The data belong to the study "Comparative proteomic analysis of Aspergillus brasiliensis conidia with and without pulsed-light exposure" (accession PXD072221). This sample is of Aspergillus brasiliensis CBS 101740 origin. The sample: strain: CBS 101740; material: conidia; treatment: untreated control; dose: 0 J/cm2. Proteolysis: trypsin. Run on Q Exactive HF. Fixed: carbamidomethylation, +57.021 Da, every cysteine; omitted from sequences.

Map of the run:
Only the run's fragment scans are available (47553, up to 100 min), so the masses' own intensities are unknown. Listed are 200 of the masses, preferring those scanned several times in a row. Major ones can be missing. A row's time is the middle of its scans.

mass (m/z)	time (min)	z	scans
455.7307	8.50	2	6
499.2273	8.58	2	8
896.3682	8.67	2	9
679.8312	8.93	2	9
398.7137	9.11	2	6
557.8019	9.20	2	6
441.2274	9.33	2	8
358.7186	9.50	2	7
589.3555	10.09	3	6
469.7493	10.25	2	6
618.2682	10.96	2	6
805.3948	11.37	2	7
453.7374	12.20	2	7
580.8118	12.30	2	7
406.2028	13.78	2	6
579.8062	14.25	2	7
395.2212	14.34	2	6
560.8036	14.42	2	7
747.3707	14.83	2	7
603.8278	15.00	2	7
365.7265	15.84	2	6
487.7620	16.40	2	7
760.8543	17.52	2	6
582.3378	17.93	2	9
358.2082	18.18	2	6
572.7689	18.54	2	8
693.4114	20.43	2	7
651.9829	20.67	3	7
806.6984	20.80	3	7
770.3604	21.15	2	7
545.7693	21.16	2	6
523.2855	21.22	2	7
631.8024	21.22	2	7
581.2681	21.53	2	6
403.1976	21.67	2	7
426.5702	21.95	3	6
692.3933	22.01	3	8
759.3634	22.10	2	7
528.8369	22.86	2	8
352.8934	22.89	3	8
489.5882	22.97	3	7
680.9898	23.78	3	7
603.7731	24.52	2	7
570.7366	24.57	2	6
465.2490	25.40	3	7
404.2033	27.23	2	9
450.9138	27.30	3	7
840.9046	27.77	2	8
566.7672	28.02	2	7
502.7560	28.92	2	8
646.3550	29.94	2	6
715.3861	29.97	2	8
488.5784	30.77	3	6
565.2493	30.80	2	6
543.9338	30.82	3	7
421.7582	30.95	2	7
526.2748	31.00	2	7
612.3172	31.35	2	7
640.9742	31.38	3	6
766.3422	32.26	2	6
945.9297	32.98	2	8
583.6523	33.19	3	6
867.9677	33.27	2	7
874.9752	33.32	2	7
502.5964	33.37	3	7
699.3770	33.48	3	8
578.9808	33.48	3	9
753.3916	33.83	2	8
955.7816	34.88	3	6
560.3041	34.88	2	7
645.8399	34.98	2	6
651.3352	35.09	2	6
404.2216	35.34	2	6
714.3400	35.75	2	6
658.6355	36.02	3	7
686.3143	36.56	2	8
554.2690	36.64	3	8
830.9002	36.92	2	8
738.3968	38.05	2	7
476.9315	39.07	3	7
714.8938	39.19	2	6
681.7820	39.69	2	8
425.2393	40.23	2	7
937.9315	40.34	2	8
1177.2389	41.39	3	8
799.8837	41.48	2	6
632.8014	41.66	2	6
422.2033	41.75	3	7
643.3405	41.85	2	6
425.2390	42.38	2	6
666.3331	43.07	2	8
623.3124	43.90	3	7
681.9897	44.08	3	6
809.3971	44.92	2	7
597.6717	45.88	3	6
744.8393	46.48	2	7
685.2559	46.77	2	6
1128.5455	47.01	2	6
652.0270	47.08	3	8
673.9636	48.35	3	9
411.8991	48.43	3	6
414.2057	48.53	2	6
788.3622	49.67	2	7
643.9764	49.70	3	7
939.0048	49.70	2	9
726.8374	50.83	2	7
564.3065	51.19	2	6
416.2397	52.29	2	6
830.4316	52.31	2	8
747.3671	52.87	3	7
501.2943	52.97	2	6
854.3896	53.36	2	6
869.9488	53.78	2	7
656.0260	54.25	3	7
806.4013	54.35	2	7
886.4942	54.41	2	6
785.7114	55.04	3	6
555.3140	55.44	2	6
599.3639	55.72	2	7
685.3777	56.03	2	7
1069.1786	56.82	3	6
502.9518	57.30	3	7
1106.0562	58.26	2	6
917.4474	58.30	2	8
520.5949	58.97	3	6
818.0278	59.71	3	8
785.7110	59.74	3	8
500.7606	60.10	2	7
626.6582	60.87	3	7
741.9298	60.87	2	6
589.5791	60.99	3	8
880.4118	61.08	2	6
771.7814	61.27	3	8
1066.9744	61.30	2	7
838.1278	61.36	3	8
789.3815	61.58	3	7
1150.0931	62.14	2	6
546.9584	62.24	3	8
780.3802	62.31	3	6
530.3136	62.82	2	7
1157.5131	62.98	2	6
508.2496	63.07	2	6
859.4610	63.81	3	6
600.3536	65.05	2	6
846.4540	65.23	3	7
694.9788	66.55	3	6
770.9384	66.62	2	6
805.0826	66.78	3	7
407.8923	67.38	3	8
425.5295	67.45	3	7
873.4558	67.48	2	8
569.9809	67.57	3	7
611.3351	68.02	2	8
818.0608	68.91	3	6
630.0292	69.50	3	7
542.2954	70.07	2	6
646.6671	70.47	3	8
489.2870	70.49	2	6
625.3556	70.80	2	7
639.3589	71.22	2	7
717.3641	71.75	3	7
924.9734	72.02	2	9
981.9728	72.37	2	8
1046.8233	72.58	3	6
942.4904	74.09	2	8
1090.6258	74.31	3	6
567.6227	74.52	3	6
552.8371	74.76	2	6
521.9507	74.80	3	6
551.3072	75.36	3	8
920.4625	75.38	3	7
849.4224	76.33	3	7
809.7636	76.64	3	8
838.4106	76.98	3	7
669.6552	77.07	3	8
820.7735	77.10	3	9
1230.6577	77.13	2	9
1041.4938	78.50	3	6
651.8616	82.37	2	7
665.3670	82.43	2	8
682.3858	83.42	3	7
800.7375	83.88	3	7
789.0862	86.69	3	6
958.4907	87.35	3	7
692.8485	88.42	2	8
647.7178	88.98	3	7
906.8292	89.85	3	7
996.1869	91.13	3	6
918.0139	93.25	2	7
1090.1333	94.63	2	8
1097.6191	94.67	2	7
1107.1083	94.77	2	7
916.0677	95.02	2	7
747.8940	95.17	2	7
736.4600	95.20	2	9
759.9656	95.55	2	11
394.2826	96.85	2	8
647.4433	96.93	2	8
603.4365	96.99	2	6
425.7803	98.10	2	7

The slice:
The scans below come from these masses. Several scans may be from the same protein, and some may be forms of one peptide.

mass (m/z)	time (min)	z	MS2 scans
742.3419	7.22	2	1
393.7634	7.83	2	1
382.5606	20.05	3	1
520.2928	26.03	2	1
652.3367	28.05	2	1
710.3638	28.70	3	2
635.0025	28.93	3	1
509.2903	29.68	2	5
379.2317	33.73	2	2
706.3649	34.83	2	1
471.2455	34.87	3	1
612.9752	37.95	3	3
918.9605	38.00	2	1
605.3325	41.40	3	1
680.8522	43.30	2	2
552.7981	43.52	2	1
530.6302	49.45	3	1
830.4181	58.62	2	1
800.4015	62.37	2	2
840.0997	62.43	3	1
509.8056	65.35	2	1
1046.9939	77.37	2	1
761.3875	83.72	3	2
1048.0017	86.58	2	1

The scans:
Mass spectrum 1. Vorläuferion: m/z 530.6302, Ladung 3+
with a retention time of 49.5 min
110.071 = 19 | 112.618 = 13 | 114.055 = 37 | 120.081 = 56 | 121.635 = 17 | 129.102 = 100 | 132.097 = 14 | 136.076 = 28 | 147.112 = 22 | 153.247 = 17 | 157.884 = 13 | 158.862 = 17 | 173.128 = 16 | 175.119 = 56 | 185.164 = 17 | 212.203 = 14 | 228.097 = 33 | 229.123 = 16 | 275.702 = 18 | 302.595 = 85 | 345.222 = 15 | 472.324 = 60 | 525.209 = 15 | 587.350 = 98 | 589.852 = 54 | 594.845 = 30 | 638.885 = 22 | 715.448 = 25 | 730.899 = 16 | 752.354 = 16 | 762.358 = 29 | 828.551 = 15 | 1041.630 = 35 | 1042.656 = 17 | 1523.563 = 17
Candidate sequences:
1. (+42.01)-ANSPHGGVLKDLLAR, 0.99
Fragment matches:
y5: 587.350
y4: 472.324
y1: 175.119
y11^2+: 589.852
b1: 114.055
y10: 1041.630
b2: 228.097
b8: 762.358
y6: 715.448
imm. H: 110.071

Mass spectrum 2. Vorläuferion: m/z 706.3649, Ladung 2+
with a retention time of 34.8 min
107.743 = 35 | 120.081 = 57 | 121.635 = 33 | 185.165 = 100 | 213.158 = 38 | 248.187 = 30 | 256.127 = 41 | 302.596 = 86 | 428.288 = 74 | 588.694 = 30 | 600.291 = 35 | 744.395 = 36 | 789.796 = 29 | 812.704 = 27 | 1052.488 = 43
Candidate sequences:
1. LVFGGDEEHPAIK, 0.90
Fragment matches:
a2: 185.165
y4: 428.288
imm. F: 120.081
y10: 1052.488
b2: 213.158
y11^2+: 600.291

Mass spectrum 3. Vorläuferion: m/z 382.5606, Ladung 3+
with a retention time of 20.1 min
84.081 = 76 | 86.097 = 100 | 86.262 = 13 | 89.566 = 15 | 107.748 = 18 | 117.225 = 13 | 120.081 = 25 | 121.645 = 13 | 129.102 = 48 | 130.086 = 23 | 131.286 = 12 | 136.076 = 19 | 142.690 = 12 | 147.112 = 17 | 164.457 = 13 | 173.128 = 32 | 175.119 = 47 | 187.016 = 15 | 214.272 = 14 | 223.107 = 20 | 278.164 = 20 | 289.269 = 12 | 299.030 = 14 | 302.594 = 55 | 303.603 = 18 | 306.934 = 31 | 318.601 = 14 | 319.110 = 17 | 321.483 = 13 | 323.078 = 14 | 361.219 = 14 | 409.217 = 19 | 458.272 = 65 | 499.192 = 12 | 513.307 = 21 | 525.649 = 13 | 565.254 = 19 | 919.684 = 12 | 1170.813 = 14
Candidate sequences:
1. KIVYSPPVSR, 0.90
Fragment matches:
imm. L/I: 86.097
imm. K-NH3: 84.081
y4: 458.272
y1: 175.119
y5^2+: 278.164
imm. Y: 136.076
y3: 361.219

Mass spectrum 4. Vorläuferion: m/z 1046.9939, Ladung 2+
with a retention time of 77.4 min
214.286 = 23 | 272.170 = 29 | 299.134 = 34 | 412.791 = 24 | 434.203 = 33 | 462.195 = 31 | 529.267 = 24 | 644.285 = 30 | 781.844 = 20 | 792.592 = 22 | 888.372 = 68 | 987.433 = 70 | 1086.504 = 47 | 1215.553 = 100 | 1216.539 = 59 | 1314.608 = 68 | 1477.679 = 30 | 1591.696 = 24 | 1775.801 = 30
Candidate sequences:
1. GLFPSNYVEVVEDDEQPR, 0.99
Fragment matches:
y10: 1215.553
y8: 987.433
y11: 1314.608
y7: 888.372
y9: 1086.504
int. PSN: 299.134
int. PSNY: 462.195
y12: 1477.679
y15: 1775.801
y2: 272.170
y4: 529.267
y13: 1591.696

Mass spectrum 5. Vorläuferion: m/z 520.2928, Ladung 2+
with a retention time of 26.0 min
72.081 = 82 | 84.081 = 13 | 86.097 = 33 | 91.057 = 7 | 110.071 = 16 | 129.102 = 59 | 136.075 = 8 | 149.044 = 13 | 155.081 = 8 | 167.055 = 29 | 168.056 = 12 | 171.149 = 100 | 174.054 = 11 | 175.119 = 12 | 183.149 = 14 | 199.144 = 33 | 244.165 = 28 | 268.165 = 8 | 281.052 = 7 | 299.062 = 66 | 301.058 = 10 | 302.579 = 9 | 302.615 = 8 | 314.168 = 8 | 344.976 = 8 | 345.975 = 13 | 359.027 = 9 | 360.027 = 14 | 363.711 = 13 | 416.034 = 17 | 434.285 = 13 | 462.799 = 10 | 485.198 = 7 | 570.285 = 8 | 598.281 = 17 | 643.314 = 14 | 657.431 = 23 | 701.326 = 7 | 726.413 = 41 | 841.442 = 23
Candidate sequences:
1. VVDPNTGLPK, 0.90
Fragment matches:
a2: 171.149
imm. V: 72.081
y1-H2O: 129.102
y7: 726.413
b2: 199.144
imm. L/I: 86.097
y2: 244.165
y8: 841.442
imm. K-NH3: 84.081
y7^2+: 363.711
int. GLP: 268.165
b3: 314.168

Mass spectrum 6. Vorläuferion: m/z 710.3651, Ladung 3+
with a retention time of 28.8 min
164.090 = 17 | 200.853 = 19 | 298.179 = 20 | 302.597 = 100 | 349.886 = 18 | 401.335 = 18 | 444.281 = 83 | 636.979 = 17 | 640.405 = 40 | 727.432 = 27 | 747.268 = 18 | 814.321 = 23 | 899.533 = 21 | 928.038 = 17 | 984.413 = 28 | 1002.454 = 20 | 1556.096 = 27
Candidate sequences:
1. VASDRQEDTVETASPVPVTK, 0.90
Fragment matches:
y4: 444.281
y6: 640.405
y7: 727.432
y9: 899.533
b9: 1002.454
int. PVT: 298.179

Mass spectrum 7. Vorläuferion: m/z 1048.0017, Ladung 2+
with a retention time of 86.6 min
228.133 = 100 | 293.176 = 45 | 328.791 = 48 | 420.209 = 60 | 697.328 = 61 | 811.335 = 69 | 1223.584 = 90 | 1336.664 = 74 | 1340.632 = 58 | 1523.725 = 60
Candidate sequences:
1. VQDTGAGELADLIDEFSEGK via the M+1 peak, 0.90
Fragment matches:
b2: 228.133
y11: 1223.584
y12: 1336.664
y7: 811.335
y4: 420.209

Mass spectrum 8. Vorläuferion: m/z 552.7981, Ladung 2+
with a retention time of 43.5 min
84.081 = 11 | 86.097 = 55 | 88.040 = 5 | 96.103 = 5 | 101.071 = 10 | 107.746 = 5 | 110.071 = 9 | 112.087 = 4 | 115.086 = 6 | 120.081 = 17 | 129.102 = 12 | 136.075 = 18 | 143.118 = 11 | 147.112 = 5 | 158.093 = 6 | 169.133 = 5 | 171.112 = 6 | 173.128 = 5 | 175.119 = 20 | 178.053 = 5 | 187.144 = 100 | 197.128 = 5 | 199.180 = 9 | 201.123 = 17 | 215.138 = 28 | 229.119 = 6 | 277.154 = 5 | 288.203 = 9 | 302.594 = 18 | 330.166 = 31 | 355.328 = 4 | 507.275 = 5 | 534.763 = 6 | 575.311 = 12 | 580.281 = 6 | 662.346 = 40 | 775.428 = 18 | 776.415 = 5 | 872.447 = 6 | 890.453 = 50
Candidate sequences:
1. TLDISGTELR, 0.99
Fragment matches:
a2: 187.144
imm. L/I: 86.097
y8: 890.453
y6: 662.346
b3: 330.166
b2: 215.138
y1: 175.119
y7: 775.428
int. IS: 201.123
y5: 575.311
y2: 288.203
y8-H2O: 872.447
y1-NH3: 158.093
int. LD: 229.119
imm. D: 88.040
int. IS-CO: 173.128
b2-H2O: 197.128
imm. R-NH3: 112.087

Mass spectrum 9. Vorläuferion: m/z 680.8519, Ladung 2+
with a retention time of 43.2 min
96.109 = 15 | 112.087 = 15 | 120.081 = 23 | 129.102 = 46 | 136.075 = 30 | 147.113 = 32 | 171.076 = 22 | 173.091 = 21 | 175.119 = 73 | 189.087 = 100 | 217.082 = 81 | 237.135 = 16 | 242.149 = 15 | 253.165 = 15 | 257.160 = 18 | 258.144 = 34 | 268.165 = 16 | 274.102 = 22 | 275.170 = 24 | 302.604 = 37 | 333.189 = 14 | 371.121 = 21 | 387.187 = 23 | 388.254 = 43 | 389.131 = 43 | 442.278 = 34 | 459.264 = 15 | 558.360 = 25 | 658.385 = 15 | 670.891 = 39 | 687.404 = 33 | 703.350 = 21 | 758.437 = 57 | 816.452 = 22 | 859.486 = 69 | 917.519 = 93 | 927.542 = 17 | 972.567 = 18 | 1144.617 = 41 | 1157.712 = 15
Candidate sequences:
1. SEGDLTAEGIIQK, 0.99
Fragment matches:
a2: 189.087
b2: 217.082
y8: 859.486
y7: 758.437
y1-H2O: 129.102
b4: 389.131
y3: 388.254
y11: 1144.617
y2-NH3: 258.144
y6: 687.404
y1: 147.113
y5: 558.360
y2: 275.170
int. GDLT: 387.187
b3: 274.102
b4-H2O: 371.121
y9: 972.567
y2-H2O: 257.160
int. IQ: 242.149
Likely co-fragmented peptide: ATLRPLQFVSAR (2+, m/z 679.90): b2 173.091, y1 175.119, y3 333.189, b4 442.278, y8 917.519, b8 927.542

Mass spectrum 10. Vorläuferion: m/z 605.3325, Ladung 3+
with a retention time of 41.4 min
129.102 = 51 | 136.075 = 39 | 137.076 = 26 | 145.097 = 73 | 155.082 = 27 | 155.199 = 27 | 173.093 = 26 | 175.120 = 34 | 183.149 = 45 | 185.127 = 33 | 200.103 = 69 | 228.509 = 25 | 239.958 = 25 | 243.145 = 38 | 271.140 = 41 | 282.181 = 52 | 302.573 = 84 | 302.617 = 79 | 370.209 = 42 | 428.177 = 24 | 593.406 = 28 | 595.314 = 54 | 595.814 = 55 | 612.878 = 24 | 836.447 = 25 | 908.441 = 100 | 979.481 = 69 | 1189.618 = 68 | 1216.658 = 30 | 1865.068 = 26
Candidate sequences:
1. AGAAVIAAPIAPYEESRK, 0.90
Fragment matches:
y7: 908.441
b3: 200.103
y8: 979.481
y10: 1189.618
y10^2+ iso1: 595.814
y10^2+: 595.314
int. API: 282.181
y1-H2O: 129.102
b5: 370.209
b4: 271.140
imm. Y: 136.075
a4: 243.145

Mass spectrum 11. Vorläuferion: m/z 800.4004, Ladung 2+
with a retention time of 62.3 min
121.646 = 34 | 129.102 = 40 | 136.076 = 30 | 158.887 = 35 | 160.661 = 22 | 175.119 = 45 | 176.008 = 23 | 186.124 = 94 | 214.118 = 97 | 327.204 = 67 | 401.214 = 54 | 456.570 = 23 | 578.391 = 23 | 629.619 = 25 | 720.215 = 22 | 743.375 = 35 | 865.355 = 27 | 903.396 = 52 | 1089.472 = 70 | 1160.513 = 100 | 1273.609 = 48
Candidate sequences:
1. NVLIAWCGEGVPER, 0.99
Fragment matches:
y10: 1160.513
b2: 214.118
a2: 186.124
y9: 1089.472
b3: 327.204
y3: 401.214
y8: 903.396
y11: 1273.609
y1: 175.119
y7: 743.375

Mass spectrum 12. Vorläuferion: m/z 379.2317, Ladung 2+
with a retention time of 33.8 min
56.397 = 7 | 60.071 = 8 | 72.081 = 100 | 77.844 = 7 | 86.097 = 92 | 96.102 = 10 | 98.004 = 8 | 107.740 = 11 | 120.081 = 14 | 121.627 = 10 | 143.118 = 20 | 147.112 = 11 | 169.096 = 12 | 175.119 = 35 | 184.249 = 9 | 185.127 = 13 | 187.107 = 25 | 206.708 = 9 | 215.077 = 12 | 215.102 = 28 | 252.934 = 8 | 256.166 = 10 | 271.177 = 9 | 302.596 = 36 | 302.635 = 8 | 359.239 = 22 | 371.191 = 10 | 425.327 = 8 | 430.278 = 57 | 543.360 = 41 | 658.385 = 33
Candidate sequences:
1. VDIAAIR, 0.99
Fragment matches:
imm. V: 72.081
imm. L/I: 86.097
y4: 430.278
y5: 543.360
y1: 175.119
y6: 658.385
b2: 215.102
a2: 187.107
y3: 359.239
int. IA: 185.127
int. IAA: 256.166
int. DIAA: 371.191
y2-NH3: 271.177

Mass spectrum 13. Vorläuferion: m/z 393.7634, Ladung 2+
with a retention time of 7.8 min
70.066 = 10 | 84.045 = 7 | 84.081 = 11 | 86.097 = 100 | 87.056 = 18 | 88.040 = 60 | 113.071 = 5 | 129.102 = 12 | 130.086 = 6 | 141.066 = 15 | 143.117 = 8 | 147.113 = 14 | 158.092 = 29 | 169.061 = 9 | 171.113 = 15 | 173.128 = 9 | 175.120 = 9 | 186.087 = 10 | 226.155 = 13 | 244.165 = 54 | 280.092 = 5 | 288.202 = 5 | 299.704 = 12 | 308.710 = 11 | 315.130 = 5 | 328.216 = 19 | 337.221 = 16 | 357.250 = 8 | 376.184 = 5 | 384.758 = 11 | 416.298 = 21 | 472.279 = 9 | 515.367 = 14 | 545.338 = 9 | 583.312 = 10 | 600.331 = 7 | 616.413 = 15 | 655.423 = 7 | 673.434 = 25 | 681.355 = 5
Candidate sequences:
1. LGTKVLR, 0.75
Fragment matches:
imm. L/I: 86.097
a3: 244.165
y1-NH3: 158.092
y6: 673.434
y6-H2O^2+: 328.216
y6^2+: 337.221
b2: 171.113
y5: 616.413
y4: 515.367
y5-H2O^2+: 299.704
y5^2+: 308.710
imm. K-NH3: 84.081
precursor-H2O^2+: 384.758
y1: 175.120
a2: 143.117
y6-H2O: 655.423
y2: 288.202

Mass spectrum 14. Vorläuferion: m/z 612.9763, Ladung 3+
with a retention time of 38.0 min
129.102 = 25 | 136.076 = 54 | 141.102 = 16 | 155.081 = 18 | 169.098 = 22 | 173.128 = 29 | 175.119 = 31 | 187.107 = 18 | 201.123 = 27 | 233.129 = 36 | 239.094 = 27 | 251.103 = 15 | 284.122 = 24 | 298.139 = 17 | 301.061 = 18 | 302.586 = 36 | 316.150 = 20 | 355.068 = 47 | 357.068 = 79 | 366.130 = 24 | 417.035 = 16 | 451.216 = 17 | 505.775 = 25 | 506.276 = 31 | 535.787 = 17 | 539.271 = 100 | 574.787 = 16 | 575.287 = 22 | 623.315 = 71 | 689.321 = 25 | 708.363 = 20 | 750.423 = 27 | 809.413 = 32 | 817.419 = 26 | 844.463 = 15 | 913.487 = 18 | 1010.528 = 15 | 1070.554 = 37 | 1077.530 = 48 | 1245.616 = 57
Candidate sequences:
1. LSDYIPAPYKNEEAAR, 0.99
Fragment matches:
y9^2+: 539.271
y11^2+: 623.315
y11: 1245.616
imm. Y: 136.076
y9: 1077.530
y1: 175.119
a2: 173.128
b2: 201.123
y7: 817.419
y6: 689.321
int. SDY: 366.130
int. PA: 169.098
y10^2+ iso1: 575.287
b3: 316.150
b3-H2O: 298.139
y10^2+: 574.787
int. PA-CO: 141.102

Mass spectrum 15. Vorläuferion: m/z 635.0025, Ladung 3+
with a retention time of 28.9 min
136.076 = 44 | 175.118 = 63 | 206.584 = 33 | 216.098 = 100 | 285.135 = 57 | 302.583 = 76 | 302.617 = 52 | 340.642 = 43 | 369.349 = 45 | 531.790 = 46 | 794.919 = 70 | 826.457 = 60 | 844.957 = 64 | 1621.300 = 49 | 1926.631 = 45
Candidate sequences:
1. SQVELFHHVLHSNTVR, 0.90
Fragment matches:
b2: 216.098
y13^2+: 794.919
y1: 175.118
y7: 826.457
int. FH: 285.135
y9^2+: 531.790

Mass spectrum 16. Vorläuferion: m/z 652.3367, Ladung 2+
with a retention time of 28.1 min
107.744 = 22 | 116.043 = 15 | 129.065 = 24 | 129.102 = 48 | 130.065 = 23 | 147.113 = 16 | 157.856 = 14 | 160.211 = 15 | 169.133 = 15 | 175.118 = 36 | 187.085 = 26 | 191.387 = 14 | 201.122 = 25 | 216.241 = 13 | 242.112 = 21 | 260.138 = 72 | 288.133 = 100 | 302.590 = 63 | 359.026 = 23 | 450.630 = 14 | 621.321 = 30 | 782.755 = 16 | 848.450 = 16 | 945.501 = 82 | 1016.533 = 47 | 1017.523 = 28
Candidate sequences:
1. TWAPVQTTNTGK, 0.90
Fragment matches:
b2: 288.133
y9: 945.501
a2: 260.138
y1-H2O: 129.102
y10: 1016.533
y6: 621.321
y1: 147.113
y8: 848.450

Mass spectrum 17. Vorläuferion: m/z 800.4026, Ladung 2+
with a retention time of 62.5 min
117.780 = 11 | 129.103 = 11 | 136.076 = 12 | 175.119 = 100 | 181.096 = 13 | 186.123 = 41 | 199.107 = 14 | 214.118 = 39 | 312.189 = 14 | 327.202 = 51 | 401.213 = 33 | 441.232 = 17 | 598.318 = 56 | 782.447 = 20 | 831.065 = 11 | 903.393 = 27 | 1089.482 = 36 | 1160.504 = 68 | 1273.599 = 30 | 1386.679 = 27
Same precursor as scan 11 and at about the same time. Recurring here: that scan's b2, b3, y1, y3, y8, y9, y10 and y11.
Candidate sequences:
1. NVLIAWCGEGVPER, 0.99
Fragment matches:
y1: 175.119
y10: 1160.504
b3: 327.202
a2: 186.123
b2: 214.118
y9: 1089.482
y3: 401.213
y11: 1273.599
y8: 903.393
y12: 1386.679

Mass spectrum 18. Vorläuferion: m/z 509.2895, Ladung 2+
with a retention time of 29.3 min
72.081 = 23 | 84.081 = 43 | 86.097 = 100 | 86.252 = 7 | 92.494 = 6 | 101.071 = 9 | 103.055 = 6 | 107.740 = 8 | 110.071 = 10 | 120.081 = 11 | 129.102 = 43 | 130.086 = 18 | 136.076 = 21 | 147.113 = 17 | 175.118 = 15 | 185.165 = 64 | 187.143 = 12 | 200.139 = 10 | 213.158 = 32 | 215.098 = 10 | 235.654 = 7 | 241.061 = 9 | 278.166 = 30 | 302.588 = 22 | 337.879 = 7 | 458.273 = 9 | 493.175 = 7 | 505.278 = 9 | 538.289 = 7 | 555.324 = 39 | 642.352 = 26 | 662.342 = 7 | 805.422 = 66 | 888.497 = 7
Against scan 3, the neutral mass is about 128.10 Da lighter. The peaks in common include that scan's y1, y4 and y5^2+.
Candidate sequences:
1. IVYSPPVSR, 0.99
Fragment matches:
imm. L/I: 86.097
y7: 805.422
a2: 185.165
y5: 555.324
b2: 213.158
y5^2+: 278.166
y6: 642.352
imm. V: 72.081
imm. Y: 136.076
y1: 175.118
y4: 458.273
y5-NH3: 538.289

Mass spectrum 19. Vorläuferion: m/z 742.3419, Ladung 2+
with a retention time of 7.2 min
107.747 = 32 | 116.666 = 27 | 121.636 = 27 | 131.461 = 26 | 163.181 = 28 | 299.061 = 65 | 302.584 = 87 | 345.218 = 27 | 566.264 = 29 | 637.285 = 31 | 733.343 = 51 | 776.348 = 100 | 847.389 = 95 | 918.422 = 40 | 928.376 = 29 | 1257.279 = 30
Candidate sequences:
1. ELADHAAPSSNSER, 0.60
Fragment matches:
y7: 776.348
y8: 847.389
precursor-H2O^2+: 733.343
y9: 918.422
b6: 637.285
b5: 566.264

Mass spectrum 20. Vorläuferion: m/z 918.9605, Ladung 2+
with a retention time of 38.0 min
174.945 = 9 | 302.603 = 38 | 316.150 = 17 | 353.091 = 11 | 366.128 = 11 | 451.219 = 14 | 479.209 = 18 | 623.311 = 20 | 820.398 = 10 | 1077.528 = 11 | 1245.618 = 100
The same neutral mass as scan 14, in a different charge state and at about the same time. Shared peaks include scan 14's b3, y9, y11 and y11^2+.
Candidate sequences:
1. LSDYIPAPYKNEEAAR, 0.90
Fragment matches:
y11: 1245.618
y11^2+: 623.311
b4: 479.209
b3: 316.150
a4: 451.219
y9: 1077.528
int. SDY: 366.128

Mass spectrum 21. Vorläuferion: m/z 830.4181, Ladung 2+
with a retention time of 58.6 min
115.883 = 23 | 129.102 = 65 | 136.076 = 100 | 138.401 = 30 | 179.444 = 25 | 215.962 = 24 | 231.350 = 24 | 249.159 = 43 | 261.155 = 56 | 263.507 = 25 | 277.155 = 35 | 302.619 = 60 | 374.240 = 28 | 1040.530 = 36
Candidate sequences:
1. YLNTQVQEFYIGGK, 0.90
Fragment matches:
imm. Y: 136.076
y1-H2O: 129.102
y3: 261.155
a2: 249.159
y9: 1040.530
b2: 277.155
y4: 374.240

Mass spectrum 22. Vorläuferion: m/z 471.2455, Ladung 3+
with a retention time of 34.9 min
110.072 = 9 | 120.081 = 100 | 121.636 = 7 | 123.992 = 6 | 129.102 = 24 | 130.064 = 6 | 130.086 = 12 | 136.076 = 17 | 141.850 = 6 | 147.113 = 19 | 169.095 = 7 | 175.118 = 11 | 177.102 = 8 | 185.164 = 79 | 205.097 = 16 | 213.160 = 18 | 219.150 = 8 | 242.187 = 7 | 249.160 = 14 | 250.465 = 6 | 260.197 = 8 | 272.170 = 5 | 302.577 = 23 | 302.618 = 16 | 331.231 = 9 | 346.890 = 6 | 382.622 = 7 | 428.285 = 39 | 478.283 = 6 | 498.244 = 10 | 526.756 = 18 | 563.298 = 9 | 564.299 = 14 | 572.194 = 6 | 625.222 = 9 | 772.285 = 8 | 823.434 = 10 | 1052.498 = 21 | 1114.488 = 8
The same neutral mass as scan 2, at another charge and at about the same time. The peaks in common include scan 2's b2, y4 and y10.
Candidate sequences:
1. LVFGGDEEHPAIK, 0.99
Fragment matches:
imm. F: 120.081
a2: 185.164
y4: 428.285
y1-H2O: 129.102
y10: 1052.498
y1: 147.113
b2: 213.160
y10^2+: 526.756
int. FG: 205.097
y1-NH3: 130.086
y9^2+: 498.244
y7: 823.434
imm. H: 110.072
y3: 331.231
int. FG-CO: 177.102
y2: 260.197
int. PA: 169.095
y2-H2O: 242.187

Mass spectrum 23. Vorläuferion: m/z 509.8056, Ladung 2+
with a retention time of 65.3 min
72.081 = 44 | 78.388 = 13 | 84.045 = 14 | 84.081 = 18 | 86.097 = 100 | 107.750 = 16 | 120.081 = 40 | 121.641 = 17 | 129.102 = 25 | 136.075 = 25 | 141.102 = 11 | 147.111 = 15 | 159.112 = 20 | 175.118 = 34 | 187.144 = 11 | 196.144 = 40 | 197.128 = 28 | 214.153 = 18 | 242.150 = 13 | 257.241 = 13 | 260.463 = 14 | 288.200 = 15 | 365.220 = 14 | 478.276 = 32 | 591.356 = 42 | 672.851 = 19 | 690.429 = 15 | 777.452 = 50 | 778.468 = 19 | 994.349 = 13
Candidate sequences:
1. QLSVLGVFR, 0.99
Fragment matches:
imm. L/I: 86.097
y7: 777.452
imm. V: 72.081
y5: 591.356
imm. F: 120.081
y1: 175.118
y4: 478.276
a2: 214.153
y6: 690.429
imm. Q-NH3: 84.045
b2: 242.150

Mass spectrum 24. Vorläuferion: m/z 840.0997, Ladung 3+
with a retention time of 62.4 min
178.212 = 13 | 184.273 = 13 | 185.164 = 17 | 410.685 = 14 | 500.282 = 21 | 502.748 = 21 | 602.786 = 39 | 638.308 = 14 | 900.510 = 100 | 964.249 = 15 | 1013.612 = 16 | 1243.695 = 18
Candidate sequences:
1. DAPRHDQLAAEAETLPALTLTER, 0.90
Fragment matches:
y8: 900.510
b11^2+: 602.786
b9^2+: 502.748
y4-H2O: 500.282
y11: 1243.695
y9: 1013.612
b7^2+: 410.685
b12^2+: 638.308

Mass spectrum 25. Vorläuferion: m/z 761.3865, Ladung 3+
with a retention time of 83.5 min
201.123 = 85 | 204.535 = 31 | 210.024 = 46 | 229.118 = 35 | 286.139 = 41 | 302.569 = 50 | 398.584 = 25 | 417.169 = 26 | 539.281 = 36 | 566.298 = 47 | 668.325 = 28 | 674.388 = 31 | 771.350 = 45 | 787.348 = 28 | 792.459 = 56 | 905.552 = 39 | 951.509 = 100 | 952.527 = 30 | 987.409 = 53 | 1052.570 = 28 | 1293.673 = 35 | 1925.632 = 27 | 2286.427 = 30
Candidate sequences:
1. SIVHEIILM(+15.99)LESEGYFDRN via the M+1 peak, 0.90
Fragment matches:
b2: 201.123
b7: 792.459
y8: 987.409
b5: 566.298
y6: 771.350
b8: 905.552
b9: 1052.570

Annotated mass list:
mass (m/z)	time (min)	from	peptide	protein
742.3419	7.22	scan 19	ELADHAAPSSNSER (uncertain)	Actin binding protein (A0A1L9U2R1), if the peptide is right
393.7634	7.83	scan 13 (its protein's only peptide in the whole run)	LGTKVLR (uncertain)	Glucose-methanol-choline oxidoreductase N-terminal domain-containing protein (A0A1L9UW87), if the peptide is right (rests on one peptide)
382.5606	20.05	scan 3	KIVYSPPVSR	quinol--cytochrome-c reductase (A0A1L9UTA2)
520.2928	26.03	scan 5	VVDPNTGLPK	Actin binding protein (A0A1L9U2R1)
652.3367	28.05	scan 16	TWAPVQTTNTGK	Actin binding protein (A0A1L9U2R1)
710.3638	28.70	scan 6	VASDRQEDTVETASPVPVTK	Actin binding protein (A0A1L9U2R1)
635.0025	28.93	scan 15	SQVELFHHVLHSNTVR	Serum paraoxonase/arylesterase family protein (A0A1L9V3F1)
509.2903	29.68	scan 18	IVYSPPVSR	quinol--cytochrome-c reductase (A0A1L9UTA2)
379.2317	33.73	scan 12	VDIAAIR	Actin binding protein (A0A1L9U2R1)
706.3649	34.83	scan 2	LVFGGDEEHPAIK	MET3
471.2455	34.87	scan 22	LVFGGDEEHPAIK	MET3
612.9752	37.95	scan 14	LSDYIPAPYKNEEAAR	quinol--cytochrome-c reductase (A0A1L9UTA2)
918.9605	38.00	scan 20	LSDYIPAPYKNEEAAR	quinol--cytochrome-c reductase (A0A1L9UTA2)
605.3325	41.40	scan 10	AGAAVIAAPIAPYEESRK	MET3
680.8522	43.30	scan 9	SEGDLTAEGIIQK	Actin binding protein (A0A1L9U2R1)
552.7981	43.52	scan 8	TLDISGTELR	MET3
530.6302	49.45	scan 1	(+42.01)-ANSPHGGVLKDLLAR	MET3
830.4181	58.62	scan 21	YLNTQVQEFYIGGK	MET3
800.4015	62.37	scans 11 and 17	NVLIAWCGEGVPER	Actin binding protein (A0A1L9U2R1)
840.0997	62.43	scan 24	DAPRHDQLAAEAETLPALTLTER	MET3
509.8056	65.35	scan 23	QLSVLGVFR	Serum paraoxonase/arylesterase family protein (A0A1L9V3F1)
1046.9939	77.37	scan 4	GLFPSNYVEVVEDDEQPR	Actin binding protein (A0A1L9U2R1)
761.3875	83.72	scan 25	SIVHEIILM(+15.99)LESEGYFDRN via the M+1 peak	MET3
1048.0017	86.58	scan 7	VQDTGAGELADLIDEFSEGK via the M+1 peak	Actin binding protein (A0A1L9U2R1)

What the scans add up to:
- Scans 1, 2, 8, 10, 21, 22, 24 and 25: 7 peptides of Sulfate adenylyltransferase (MET3, A0A1L9V2V9). These scans cover residues 2-39, 133-159, 354-363, 468-485 and 556-574 of its 574 residues.
- Scans 3, 14, 18 and 20: 3 peptides of quinol--cytochrome-c reductase (ASPBRDRAFT_40102, A0A1L9UTA2). These scans cover residues 33-48 and 181-190 of its 191 residues.
- Scans 4, 5, 6, 7, 9, 11, 12, 16 and 17: 8 peptides of Actin binding protein (ASPBRDRAFT_49283, A0A1L9U2R1). These scans cover residues 64-83, 91-114, 141-153, 275-281, 445-456 and 671-708 of its 791 residues. Scan 19 may belong here too.
- Scans 15 and 23: 2 peptides of Serum paraoxonase/arylesterase family protein (ASPBRDRAFT_114000, A0A1L9V3F1). These scans cover residues 24-32 and 161-176 of its 419 residues.